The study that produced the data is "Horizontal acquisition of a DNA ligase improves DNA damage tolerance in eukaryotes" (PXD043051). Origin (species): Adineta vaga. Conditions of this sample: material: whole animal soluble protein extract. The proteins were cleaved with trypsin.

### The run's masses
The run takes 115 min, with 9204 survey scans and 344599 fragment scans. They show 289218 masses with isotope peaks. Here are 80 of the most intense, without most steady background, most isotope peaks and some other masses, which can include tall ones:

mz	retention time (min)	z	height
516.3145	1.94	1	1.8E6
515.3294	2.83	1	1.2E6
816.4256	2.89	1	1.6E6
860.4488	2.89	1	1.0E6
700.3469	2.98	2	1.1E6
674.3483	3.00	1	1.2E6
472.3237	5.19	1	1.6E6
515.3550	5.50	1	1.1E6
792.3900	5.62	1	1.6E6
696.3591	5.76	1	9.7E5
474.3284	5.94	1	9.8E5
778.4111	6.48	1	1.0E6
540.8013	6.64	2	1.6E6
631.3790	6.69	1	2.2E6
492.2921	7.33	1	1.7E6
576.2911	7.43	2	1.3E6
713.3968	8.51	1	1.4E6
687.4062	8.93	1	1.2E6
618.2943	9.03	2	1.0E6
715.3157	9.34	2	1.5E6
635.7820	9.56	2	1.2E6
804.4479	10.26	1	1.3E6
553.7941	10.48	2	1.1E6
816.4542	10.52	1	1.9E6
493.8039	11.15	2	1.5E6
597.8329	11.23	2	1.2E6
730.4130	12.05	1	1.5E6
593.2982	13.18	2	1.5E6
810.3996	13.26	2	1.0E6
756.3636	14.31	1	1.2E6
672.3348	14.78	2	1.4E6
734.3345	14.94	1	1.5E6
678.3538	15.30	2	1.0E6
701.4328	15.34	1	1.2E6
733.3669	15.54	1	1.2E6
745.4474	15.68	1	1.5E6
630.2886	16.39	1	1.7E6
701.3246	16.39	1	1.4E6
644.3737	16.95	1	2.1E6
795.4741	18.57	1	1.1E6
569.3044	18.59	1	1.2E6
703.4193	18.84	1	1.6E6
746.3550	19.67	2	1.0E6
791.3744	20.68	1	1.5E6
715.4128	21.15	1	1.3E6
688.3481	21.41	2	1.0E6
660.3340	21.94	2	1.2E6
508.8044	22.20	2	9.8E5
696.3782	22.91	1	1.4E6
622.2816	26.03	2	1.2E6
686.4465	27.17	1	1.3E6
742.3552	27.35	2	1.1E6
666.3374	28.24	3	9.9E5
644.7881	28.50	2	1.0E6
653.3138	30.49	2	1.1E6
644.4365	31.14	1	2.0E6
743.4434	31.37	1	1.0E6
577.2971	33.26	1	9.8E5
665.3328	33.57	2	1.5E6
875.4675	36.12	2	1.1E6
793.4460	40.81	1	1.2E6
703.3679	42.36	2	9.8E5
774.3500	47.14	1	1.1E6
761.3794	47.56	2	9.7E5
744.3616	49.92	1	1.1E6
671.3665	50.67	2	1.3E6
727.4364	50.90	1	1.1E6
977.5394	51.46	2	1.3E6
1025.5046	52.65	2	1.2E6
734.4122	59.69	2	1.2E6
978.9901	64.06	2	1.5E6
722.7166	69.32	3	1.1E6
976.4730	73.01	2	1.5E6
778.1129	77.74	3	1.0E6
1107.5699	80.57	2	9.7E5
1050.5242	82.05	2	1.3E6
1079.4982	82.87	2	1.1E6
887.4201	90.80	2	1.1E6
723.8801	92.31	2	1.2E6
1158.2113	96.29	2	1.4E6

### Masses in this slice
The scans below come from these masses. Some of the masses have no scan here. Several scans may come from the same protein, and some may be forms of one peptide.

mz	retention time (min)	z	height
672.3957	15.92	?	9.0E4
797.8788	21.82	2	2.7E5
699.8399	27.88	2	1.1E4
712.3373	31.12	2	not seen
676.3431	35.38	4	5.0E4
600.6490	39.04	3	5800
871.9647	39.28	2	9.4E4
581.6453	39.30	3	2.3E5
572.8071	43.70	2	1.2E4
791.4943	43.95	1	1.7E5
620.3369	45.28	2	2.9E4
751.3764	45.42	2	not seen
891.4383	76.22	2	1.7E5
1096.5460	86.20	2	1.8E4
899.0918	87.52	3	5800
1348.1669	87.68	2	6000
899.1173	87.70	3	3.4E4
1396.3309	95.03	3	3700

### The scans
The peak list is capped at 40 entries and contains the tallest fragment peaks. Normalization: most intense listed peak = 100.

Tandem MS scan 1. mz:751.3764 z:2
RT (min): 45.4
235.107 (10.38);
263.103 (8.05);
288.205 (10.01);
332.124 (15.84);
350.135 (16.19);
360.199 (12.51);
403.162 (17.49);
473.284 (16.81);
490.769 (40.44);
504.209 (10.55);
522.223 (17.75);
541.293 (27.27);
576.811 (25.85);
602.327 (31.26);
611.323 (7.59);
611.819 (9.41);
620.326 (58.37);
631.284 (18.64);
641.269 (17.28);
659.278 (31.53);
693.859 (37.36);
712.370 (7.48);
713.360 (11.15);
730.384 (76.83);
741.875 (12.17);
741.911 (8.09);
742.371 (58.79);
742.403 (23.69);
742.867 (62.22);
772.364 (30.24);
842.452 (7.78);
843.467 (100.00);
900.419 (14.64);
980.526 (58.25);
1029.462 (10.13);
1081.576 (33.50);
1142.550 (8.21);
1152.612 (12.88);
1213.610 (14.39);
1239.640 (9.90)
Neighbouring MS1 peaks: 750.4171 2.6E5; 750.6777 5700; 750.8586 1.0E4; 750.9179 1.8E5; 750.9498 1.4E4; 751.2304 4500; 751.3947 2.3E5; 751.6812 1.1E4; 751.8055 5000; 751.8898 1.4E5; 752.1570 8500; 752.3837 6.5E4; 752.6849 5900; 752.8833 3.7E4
Peak labels:
ion	m/z
y3	360.20
y4	473.28
y5	602.33
y6	730.38
y7	843.47
y8	980.53
y8++	490.77
y9	1081.58
y9++	541.29
y10	1152.61
y10++	576.81
y11	1239.64
y11++	620.33
y12++	693.86
b2	263.10
b3	350.14
b5	522.22
b6	659.28
b7	772.36
b8	900.42
b9	1029.46
b10	1142.55
y6-H2O	712.37
y6-NH3	713.36
y11-H2O++	611.32
y11-NH3++	611.82
b3-H2O	332.12
b4-H2O	403.16
b5-H2O	504.21
b6-H2O	641.27
a2	235.11
a6	631.28
prec-H2O++	742.37
prec-NH3++	742.87
Best match: DFSATHLQELANR - almost certain
Protein: 3-ketoacyl-CoA thiolase, mitochondrial (EDS130_LOCUS17903, A0A815ISK6, Adineta ricciae)

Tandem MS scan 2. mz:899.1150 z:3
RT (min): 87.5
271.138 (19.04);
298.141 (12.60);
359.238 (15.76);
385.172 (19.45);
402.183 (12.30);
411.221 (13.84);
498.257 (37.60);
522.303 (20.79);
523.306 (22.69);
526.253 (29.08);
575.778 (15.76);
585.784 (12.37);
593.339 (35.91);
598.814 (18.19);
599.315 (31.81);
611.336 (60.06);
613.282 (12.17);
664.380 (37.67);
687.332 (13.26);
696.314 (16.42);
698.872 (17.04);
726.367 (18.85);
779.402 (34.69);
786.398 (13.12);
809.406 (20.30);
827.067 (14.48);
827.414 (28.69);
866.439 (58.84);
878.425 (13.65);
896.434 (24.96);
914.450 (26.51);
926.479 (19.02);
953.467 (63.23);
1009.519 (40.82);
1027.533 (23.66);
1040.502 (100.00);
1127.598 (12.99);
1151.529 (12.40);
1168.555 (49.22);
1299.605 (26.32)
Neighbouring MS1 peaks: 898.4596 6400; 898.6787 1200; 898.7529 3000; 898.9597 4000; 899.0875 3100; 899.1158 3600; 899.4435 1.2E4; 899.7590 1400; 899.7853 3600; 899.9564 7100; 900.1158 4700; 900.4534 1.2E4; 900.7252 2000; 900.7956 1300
Peak labels:
ion	m/z
y3	359.24
y4	522.30
y5	593.34
y6	664.38
y7	779.40
y8	866.44
y9	953.47
y10	1040.50
y11	1168.56
y12	1299.61
b5	498.26
b6	611.34
b7	726.37
b9	914.45
b10	1027.53
y11-NH3	1151.53
y11-H2O++	575.78
b9-H2O	896.43
b10-H2O	1009.52
int(VGN)	271.14
int(PEA)	298.14
int(SPEA)	385.17
int(GNVM)	402.18
int(PEAI)	411.22
int(PEAID)	526.25
int(PEAIDS)	613.28
Best match: LSPEAIDSTIVGNVMQSSSDAAYIAR - almost certain
Protein: 3-ketoacyl-CoA thiolase, mitochondrial (EDS130_LOCUS17903, A0A815ISK6, Adineta ricciae)

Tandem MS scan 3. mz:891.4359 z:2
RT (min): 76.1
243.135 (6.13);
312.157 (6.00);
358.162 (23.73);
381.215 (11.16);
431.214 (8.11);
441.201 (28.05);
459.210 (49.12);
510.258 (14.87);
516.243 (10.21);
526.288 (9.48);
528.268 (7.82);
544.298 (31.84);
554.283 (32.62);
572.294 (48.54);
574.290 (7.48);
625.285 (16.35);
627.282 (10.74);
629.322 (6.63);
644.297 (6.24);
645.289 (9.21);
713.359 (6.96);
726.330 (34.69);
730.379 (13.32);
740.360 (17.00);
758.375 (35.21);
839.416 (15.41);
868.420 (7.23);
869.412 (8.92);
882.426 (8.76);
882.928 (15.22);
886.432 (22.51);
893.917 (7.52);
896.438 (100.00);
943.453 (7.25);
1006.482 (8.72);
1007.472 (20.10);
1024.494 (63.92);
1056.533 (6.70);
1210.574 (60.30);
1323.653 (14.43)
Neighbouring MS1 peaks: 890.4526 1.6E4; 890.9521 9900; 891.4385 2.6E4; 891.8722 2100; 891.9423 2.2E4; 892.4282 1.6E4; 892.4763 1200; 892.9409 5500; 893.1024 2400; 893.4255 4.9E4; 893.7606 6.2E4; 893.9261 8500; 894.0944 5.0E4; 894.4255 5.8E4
Peak labels:
ion	m/z
y3	381.22
y4	510.26
y5	625.29
y6	726.33
y7	839.42
y8	896.44
y9	1024.49
y10	1210.57
y11	1323.65
b2	243.14
b3	358.16
b4	459.21
b5	572.29
b6	758.38
b7	886.43
b8	943.45
b9	1056.53
y9-H2O	1006.48
y9-NH3	1007.47
b4-H2O	441.20
b5-H2O	554.28
b6-H2O	740.36
b7-H2O	868.42
b7-NH3	869.41
a4	431.21
a5	544.30
a6	730.38
prec-H2O++	882.43
prec-NH3++	882.93
int(DTLW)	516.24
Best match: LEDTLWQGLTDEYAK - almost certain
Protein: 3-ketoacyl-CoA thiolase, mitochondrial (EDS130_LOCUS17903, A0A815ISK6, Adineta ricciae)

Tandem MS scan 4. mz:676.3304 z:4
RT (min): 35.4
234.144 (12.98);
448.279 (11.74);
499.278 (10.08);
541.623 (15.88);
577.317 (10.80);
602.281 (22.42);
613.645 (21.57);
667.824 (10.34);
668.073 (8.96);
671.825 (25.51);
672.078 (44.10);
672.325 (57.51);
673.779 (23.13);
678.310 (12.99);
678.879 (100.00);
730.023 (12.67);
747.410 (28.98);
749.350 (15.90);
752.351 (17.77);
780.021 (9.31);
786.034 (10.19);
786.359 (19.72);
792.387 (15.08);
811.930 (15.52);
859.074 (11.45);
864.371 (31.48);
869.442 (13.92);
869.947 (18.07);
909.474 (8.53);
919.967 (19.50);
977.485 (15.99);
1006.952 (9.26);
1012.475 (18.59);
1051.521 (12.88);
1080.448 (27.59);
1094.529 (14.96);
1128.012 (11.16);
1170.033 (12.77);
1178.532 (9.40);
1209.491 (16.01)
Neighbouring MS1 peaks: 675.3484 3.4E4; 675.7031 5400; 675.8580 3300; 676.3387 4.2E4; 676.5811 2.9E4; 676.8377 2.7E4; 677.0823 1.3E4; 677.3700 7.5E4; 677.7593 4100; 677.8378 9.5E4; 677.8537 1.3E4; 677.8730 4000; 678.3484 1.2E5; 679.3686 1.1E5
Peak labels:
ion	m/z
y2	234.14
y4	448.28
y5	577.32
y12++	678.88
y13++	747.41
y14++	811.93
y14+++	541.62
y15++	869.44
y16++	919.97
y16+++	613.65
y17++	977.49
y19++	1094.53
y19+++	730.02
b6	602.28
b7	749.35
b8	864.37
b10	1080.45
b11	1209.49
b12++	673.78
b18++	1006.95
b20++	1128.01
b20+++	752.35
b21++	1178.53
b21+++	786.03
b21-NH3++	1170.03
prec-H2O++++	671.83
prec-NH3++++	672.08
prec-NH3++++ iso1	672.33
y15++ iso1	869.95
Best match: KGAEESFDTDEHPRPQSTIETLSK - almost certain
Protein: 3-ketoacyl-CoA thiolase, mitochondrial (EDS130_LOCUS17903, A0A815ISK6, Adineta ricciae)

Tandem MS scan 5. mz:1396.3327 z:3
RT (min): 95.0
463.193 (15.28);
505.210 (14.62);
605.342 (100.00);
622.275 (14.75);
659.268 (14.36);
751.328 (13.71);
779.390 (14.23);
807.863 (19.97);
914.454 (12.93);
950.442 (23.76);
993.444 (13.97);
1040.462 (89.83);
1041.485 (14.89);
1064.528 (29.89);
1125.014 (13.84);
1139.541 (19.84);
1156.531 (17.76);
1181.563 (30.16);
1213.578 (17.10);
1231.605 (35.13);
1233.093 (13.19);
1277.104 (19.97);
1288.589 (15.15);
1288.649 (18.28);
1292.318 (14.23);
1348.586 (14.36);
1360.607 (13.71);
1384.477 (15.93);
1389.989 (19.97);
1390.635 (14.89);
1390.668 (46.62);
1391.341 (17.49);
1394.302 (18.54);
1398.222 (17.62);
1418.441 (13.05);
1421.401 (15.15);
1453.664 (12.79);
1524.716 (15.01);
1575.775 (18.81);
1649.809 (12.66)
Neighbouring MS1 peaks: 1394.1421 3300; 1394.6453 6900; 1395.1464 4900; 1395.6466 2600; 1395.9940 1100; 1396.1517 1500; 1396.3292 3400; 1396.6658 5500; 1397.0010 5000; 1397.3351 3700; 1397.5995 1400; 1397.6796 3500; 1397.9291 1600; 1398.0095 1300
Peak labels: none
Best match: unidentified

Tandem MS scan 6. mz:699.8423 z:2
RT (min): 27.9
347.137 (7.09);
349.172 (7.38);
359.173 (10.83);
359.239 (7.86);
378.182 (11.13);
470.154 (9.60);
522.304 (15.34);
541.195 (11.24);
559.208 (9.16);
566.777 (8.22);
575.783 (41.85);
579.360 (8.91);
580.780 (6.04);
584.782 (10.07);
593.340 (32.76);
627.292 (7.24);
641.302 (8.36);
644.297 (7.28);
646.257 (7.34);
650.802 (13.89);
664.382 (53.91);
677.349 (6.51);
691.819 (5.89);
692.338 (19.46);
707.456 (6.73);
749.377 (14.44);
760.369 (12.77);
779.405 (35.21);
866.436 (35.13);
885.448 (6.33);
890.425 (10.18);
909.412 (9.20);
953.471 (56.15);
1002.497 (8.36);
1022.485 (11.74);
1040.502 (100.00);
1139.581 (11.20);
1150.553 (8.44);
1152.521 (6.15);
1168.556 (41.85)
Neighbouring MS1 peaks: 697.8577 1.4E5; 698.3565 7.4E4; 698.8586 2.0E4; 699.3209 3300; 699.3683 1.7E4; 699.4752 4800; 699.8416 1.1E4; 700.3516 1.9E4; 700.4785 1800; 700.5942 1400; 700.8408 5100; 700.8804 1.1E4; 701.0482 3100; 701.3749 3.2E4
Relative to scan 2, the neutral mass is about 1296.65 Da lighter. The peaks in common include that scan's y4, y5, y6, y7, y8, y9, y10 and y11.
Peak labels:
ion	m/z
y3	359.24
y4	522.30
y5	593.34
y6	664.38
y7	779.41
y8	866.44
y9	953.47
y10	1040.50
y11	1168.56
y11++	584.78
b3	359.17
y10-H2O	1022.49
y11-H2O	1150.55
y11-H2O++	575.78
y12-H2O++	641.30
int(MQS)	347.14
Best match: VMQSSSDAAYIAR - almost certain
Protein: 3-ketoacyl-CoA thiolase, mitochondrial (EDS130_LOCUS17903, A0A815ISK6, Adineta ricciae)

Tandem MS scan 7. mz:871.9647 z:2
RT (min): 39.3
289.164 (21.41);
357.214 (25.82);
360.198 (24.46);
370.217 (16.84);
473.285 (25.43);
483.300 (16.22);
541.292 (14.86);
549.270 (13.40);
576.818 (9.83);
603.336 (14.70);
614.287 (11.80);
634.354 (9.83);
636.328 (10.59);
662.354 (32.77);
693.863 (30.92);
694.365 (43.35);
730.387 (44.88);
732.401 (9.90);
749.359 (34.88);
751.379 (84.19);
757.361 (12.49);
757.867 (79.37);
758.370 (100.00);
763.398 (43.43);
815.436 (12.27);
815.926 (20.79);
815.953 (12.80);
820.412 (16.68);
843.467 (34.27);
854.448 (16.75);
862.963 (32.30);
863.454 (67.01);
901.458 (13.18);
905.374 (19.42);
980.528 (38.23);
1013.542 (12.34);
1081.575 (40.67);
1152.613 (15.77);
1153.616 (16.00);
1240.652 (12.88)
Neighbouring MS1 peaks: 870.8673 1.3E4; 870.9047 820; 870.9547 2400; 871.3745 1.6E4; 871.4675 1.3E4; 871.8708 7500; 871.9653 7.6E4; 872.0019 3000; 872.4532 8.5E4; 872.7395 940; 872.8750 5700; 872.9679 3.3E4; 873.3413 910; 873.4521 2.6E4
Relative to scan 1, this peptide measures about 241.18 Da heavier. Recurring here: that scan's y6, y7, y8, y9, y9++, y10, y10++ and y12++. Moved by the same mass: that scan's b5 to 763.40 (b7 here), b7 to 1013.54 (b9 here).
Peak labels:
ion	m/z
y2	289.16
y3	360.20
y4	473.29
y6	730.39
y7	843.47
y8	980.53
y9	1081.58
y9++	541.29
y10	1152.61
y10++	576.82
y12++	693.86
y13++	751.38
y14++	815.44
b3	357.21
b6	662.35
b7	763.40
b9	1013.54
a6	634.35
prec-H2O++	862.96
prec-NH3++	863.45
y12++ iso1	694.37
y10 iso1	1153.62
Best match: LKDFSATHLQELANR - almost certain
Protein: 3-ketoacyl-CoA thiolase, mitochondrial (EDS130_LOCUS17903, A0A815ISK6, Adineta ricciae)

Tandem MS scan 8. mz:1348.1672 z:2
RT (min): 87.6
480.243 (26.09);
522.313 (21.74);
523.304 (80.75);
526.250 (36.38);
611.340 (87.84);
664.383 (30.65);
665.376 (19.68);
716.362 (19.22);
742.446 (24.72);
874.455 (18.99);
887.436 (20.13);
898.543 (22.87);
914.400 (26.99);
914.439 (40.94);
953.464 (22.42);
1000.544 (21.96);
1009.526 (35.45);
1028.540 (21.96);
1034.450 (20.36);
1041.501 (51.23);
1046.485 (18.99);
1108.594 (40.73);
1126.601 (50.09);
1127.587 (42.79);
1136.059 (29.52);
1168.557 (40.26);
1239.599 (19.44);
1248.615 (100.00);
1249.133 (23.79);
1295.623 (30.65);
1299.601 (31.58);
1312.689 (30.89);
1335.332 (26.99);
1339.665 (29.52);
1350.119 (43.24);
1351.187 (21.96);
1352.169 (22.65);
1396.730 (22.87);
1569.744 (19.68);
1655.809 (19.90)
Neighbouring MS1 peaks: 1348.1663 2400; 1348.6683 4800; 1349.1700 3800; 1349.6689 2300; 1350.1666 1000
The same neutral mass as scan 2, in a different charge state and at about the same time. Recurring here: scan 2's b6, b9, y4, y6, y9, y11 and y12.
Peak labels:
ion	m/z
y4	522.31
y6	664.38
y9	953.46
y11	1168.56
y12	1299.60
y15	1569.74
b6	611.34
b9	914.44
b11	1126.60
b14	1396.73
b16	1655.81
y24-NH3++	1239.60
b5-H2O	480.24
b10-H2O	1009.53
b11-H2O	1108.59
prec-NH3++	1339.67
int(PEAID)	526.25
Best match: LSPEAIDSTIVGNVMQSSSDAAYIAR - highly likely
Protein: 3-ketoacyl-CoA thiolase, mitochondrial (EDS130_LOCUS17903, A0A815ISK6, Adineta ricciae)

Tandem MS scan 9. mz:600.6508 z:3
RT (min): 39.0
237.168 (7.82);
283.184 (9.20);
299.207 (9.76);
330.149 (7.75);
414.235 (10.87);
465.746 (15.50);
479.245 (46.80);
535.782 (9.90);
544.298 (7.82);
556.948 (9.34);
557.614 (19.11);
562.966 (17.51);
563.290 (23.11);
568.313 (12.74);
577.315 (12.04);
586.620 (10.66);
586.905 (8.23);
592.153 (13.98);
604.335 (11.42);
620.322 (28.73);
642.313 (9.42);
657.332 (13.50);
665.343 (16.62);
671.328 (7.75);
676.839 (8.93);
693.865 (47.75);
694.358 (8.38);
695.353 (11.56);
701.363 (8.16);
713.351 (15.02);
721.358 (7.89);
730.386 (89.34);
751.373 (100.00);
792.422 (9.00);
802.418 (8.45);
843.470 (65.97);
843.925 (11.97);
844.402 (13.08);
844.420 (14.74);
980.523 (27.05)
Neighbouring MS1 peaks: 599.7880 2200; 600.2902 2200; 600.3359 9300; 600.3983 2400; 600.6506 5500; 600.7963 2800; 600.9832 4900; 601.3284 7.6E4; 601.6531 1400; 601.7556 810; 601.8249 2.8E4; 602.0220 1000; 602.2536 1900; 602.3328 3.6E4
Compared with scan 7, the neutral mass is about 57.02 Da heavier. The peaks in common include scan 7's y6, y7, y8, y12++ and y13++. Moved by the same mass, divided by the ion's charge: scan 7's b3 to 414.24, y14++ to 843.93.
Peak labels:
ion	m/z
y6	730.39
y7	843.47
y8	980.52
y11++	620.32
y12++	693.87
y13++	751.37
y14++	843.93
b2	299.21
b3	414.24
b8++	479.25
b9++	535.78
y6-NH3	713.35
b6-H2O	701.36
b7-H2O	802.42
y14++ iso1	844.42
Best match: LK(cam)DFSATHLQELANR - highly likely
Protein: 3-ketoacyl-CoA thiolase, mitochondrial (EDS130_LOCUS17903, A0A815ISK6, Adineta ricciae)

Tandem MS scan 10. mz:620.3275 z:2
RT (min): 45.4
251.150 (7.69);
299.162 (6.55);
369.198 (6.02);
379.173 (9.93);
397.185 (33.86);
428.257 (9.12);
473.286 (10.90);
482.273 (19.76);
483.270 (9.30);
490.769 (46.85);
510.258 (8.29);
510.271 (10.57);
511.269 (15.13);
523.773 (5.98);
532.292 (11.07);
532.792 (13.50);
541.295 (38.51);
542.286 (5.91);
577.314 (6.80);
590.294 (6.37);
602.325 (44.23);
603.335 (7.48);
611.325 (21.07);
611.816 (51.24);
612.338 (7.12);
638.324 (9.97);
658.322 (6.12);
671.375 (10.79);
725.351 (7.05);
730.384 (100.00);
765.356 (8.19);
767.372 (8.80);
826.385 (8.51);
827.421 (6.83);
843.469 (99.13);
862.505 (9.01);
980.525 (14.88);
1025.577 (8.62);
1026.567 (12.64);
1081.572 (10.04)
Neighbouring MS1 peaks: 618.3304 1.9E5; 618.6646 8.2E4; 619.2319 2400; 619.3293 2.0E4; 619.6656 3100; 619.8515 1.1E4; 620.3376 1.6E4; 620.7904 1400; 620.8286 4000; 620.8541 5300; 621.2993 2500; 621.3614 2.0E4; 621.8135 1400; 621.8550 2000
Compared with scan 1, the neutral mass is about 262.10 Da lighter. Shared peaks include scan 1's y4, y5, y6, y7, y8, y8++, y9 and y9++. Shifted by that mass: scan 1's b6 to 397.19 (b4 here), b7 to 510.27 (b5 here), b8 to 638.32 (b6 here), b9 to 767.37 (b7 here).
Peak labels:
ion	m/z
y4	473.29
y5	602.33
y6	730.38
y7	843.47
y8	980.53
y8++	490.77
y9	1081.57
y9++	541.30
b4	397.19
b5	510.27
b6	638.32
b7	767.37
y9-H2O++	532.29
b4-H2O	379.17
a5	482.27
prec-H2O++	611.33
prec-NH3++	611.82
int(HL)	251.15
y9-H2O++ iso1	532.79
Best match: SATHLQELANR - almost certain
Protein: 3-ketoacyl-CoA thiolase, mitochondrial (EDS130_LOCUS17903, A0A815ISK6, Adineta ricciae)

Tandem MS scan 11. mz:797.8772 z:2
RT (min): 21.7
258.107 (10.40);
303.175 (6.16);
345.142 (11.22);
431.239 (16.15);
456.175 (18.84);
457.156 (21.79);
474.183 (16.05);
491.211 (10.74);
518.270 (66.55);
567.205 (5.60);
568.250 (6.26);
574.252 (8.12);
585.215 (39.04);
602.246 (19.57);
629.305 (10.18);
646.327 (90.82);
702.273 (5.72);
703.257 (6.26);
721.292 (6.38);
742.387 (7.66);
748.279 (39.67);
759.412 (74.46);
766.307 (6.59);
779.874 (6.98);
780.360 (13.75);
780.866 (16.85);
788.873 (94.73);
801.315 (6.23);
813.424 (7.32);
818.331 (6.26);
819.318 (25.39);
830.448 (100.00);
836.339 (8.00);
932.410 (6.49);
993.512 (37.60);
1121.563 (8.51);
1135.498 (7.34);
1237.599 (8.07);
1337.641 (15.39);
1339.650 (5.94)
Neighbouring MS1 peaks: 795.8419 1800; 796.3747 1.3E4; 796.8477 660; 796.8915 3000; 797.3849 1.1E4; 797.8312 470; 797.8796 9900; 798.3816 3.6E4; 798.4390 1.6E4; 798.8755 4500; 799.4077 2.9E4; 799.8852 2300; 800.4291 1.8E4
Peak labels: none
Best match: no peptide assigned

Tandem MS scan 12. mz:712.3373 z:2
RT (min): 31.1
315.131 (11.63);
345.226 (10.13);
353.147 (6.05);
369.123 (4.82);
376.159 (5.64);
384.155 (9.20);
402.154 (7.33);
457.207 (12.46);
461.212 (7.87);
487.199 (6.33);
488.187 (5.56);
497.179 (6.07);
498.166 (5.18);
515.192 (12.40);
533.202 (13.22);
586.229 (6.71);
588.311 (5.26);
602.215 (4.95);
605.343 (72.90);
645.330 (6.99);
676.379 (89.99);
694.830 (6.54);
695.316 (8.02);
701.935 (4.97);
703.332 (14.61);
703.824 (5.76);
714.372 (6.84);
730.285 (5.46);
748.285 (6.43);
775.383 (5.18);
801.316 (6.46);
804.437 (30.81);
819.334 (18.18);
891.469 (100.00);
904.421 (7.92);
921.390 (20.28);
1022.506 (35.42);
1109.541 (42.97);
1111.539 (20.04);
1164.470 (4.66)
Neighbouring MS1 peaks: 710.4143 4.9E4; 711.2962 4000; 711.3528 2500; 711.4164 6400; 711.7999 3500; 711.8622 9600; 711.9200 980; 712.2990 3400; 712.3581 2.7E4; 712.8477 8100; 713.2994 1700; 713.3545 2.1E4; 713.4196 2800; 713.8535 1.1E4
Peak labels:
ion	m/z
y3	345.23
y5	605.34
y6	676.38
y7	804.44
y8	891.47
y9	1022.51
y10	1109.54
b4	315.13
b6	533.20
b8	748.29
b9	819.33
y5-NH3	588.31
b5-H2O	384.16
b6-H2O	515.19
b7-H2O	602.22
b8-H2O	730.29
b9-H2O	801.32
prec-H2O++	703.33
prec-NH3++	703.82
Best match: GGAESMSQAPYAVR - almost certain
Protein: 3-ketoacyl-CoA thiolase, mitochondrial (EDS130_LOCUS17903, A0A815ISK6, Adineta ricciae)

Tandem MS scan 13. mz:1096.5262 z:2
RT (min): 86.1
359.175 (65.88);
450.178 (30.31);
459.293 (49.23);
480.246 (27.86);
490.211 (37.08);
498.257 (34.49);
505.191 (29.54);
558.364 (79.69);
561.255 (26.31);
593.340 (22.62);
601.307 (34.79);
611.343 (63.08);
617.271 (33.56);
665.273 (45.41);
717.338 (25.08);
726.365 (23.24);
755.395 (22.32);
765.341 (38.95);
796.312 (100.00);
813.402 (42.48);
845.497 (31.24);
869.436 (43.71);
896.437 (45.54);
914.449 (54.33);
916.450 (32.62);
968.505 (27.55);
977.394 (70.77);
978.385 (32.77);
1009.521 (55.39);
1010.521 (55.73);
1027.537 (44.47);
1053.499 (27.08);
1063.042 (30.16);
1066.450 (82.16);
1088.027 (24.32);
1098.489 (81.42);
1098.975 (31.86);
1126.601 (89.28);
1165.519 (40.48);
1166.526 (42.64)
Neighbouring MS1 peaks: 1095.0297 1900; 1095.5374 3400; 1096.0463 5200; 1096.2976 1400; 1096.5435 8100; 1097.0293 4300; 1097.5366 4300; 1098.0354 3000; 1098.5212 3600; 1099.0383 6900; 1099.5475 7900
Against scan 8, this peptide measures about 503.28 Da lighter. The peaks in common include that scan's b6, b9 and b11. Moved by the same mass: scan 8's y9 to 450.18 (y5 here), y11 to 665.27 (y7 here), y12 to 796.31 (y8 here), y15 to 1066.45 (y11 here).
Peak labels:
ion	m/z
y5	450.18
y7	665.27
y8	796.31
y11	1066.45
y12	1165.52
b5	498.26
b6	611.34
b7	726.37
b8	813.40
b9	914.45
b10	1027.54
b11	1126.60
b5-H2O	480.25
b9-H2O	896.44
b10-H2O	1009.52
int(VMQ)	359.18
b10-H2O iso1	1010.52
y12 iso1	1166.53
Best match: LSPEAIDSTIVGNVMQSSSDAA - highly likely
Protein: 3-ketoacyl-CoA thiolase, mitochondrial (EDS130_LOCUS17903, A0A815ISK6, Adineta ricciae)

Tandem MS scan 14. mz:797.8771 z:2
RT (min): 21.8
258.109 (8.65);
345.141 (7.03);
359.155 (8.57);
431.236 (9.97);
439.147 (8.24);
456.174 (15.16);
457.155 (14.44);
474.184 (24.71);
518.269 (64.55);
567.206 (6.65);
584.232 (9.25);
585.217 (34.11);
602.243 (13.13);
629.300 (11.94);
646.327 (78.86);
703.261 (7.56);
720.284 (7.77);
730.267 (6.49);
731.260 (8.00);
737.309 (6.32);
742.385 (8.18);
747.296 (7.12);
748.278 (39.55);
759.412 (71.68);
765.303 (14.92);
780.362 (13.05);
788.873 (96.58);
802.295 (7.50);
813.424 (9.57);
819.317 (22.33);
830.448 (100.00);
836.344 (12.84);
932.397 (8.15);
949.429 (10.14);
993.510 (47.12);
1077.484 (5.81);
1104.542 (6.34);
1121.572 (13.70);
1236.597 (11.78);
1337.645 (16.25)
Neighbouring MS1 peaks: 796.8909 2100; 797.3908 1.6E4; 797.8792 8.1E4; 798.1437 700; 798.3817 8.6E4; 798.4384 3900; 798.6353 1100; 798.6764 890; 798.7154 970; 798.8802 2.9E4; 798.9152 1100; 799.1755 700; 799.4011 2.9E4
Peak labels: none
Best match: no confident match

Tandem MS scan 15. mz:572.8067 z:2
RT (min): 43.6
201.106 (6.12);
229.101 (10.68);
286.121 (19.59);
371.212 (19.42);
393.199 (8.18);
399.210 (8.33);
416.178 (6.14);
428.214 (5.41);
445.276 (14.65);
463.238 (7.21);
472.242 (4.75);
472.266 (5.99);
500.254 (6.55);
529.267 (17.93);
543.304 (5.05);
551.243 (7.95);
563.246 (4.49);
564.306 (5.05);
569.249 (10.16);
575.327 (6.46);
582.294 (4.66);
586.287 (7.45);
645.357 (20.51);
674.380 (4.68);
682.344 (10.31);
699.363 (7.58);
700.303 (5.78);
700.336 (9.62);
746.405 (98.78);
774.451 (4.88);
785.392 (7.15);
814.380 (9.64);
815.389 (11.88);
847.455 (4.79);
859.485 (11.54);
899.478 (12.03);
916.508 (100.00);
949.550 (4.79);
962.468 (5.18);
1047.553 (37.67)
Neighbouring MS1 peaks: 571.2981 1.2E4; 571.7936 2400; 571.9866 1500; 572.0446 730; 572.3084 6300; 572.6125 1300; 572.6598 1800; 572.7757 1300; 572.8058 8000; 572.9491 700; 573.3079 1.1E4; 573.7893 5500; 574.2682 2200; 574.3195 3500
Peak labels:
ion	m/z
y4	445.28
y6	645.36
y7	746.41
y8	859.49
y9	916.51
y10	1047.55
b2	229.10
b3	286.12
b4	399.21
b5	500.25
b7	700.34
b8	814.38
y9-NH3	899.48
a2	201.11
a4	371.21
int(TAEN)	416.18
int(AENL)	428.21
Best match: PMGITAENLAK - almost certain
Protein: 3-ketoacyl-CoA thiolase, mitochondrial (EDS130_LOCUS17903, A0A815ISK6, Adineta ricciae)

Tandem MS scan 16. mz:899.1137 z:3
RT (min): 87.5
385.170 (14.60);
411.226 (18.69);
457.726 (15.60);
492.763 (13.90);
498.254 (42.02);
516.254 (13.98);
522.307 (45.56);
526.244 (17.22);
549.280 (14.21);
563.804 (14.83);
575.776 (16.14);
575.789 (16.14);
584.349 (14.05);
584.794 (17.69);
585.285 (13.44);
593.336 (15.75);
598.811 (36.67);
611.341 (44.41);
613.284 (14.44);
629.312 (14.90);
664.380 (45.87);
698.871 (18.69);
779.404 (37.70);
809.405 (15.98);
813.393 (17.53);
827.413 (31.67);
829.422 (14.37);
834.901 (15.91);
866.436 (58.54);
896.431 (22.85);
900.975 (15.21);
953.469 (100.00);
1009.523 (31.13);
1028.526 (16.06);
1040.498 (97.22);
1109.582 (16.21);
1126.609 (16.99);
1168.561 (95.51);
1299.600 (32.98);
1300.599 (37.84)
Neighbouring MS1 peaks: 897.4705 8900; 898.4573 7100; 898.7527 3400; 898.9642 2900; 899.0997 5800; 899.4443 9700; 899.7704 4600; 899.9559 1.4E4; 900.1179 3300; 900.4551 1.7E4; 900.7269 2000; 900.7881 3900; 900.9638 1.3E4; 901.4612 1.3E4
The same neutral mass as scan 8, at another charge and at about the same time. Recurring here: that scan's b6, b11, y4, y6, y9, y11 and y12.
Peak labels:
ion	m/z
y4	522.31
y5	593.34
y6	664.38
y7	779.40
y8	866.44
y9	953.47
y10	1040.50
y11	1168.56
y11++	584.79
y12	1299.60
y16++	834.90
b5	498.25
b6	611.34
b8	813.39
b11	1126.61
y11-H2O++	575.78
b9-H2O	896.43
b10-H2O	1009.52
int(SPEA)	385.17
int(PEAI)	411.23
int(PEAIDS)	613.28
y12 iso1	1300.60
Best match: LSPEAIDSTIVGNVMQSSSDAAYIAR - almost certain
Protein: 3-ketoacyl-CoA thiolase, mitochondrial (EDS130_LOCUS17903, A0A815ISK6, Adineta ricciae)

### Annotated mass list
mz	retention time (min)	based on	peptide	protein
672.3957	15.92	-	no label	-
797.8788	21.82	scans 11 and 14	no label	-
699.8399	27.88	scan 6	VMQSSSDAAYIAR	3-ketoacyl-CoA thiolase, mitochondrial (A0A815ISK6)
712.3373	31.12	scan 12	GGAESMSQAPYAVR	3-ketoacyl-CoA thiolase, mitochondrial (A0A815ISK6)
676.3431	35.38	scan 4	KGAEESFDTDEHPRPQSTIETLSK	3-ketoacyl-CoA thiolase, mitochondrial (A0A815ISK6)
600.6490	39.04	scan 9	LK(cam)DFSATHLQELANR	3-ketoacyl-CoA thiolase, mitochondrial (A0A815ISK6)
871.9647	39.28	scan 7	LKDFSATHLQELANR	3-ketoacyl-CoA thiolase, mitochondrial (A0A815ISK6)
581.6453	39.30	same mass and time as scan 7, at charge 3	LKDFSATHLQELANR	3-ketoacyl-CoA thiolase, mitochondrial (A0A815ISK6)
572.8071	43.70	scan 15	PMGITAENLAK	3-ketoacyl-CoA thiolase, mitochondrial (A0A815ISK6)
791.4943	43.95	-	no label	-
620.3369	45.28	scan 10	SATHLQELANR	3-ketoacyl-CoA thiolase, mitochondrial (A0A815ISK6)
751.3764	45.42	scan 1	DFSATHLQELANR	3-ketoacyl-CoA thiolase, mitochondrial (A0A815ISK6)
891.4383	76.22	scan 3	LEDTLWQGLTDEYAK	3-ketoacyl-CoA thiolase, mitochondrial (A0A815ISK6)
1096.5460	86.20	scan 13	LSPEAIDSTIVGNVMQSSSDAA	3-ketoacyl-CoA thiolase, mitochondrial (A0A815ISK6)
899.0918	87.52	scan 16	LSPEAIDSTIVGNVMQSSSDAAYIAR	3-ketoacyl-CoA thiolase, mitochondrial (A0A815ISK6)
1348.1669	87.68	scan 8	LSPEAIDSTIVGNVMQSSSDAAYIAR	3-ketoacyl-CoA thiolase, mitochondrial (A0A815ISK6)
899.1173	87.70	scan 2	LSPEAIDSTIVGNVMQSSSDAAYIAR	3-ketoacyl-CoA thiolase, mitochondrial (A0A815ISK6)
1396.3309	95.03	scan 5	no label	-

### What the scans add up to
- Scans 1, 2, 3, 4, 6, 7, 8, 9, 10, 12, 13, 15 and 16: 10 peptides of 3-ketoacyl-CoA thiolase, mitochondrial (EDS130_LOCUS17903, A0A815ISK6, Adineta ricciae). These scans cover residues 24-38, 46-71, 117-130, 144-158, 160-170 and 212-235 of its 398 residues.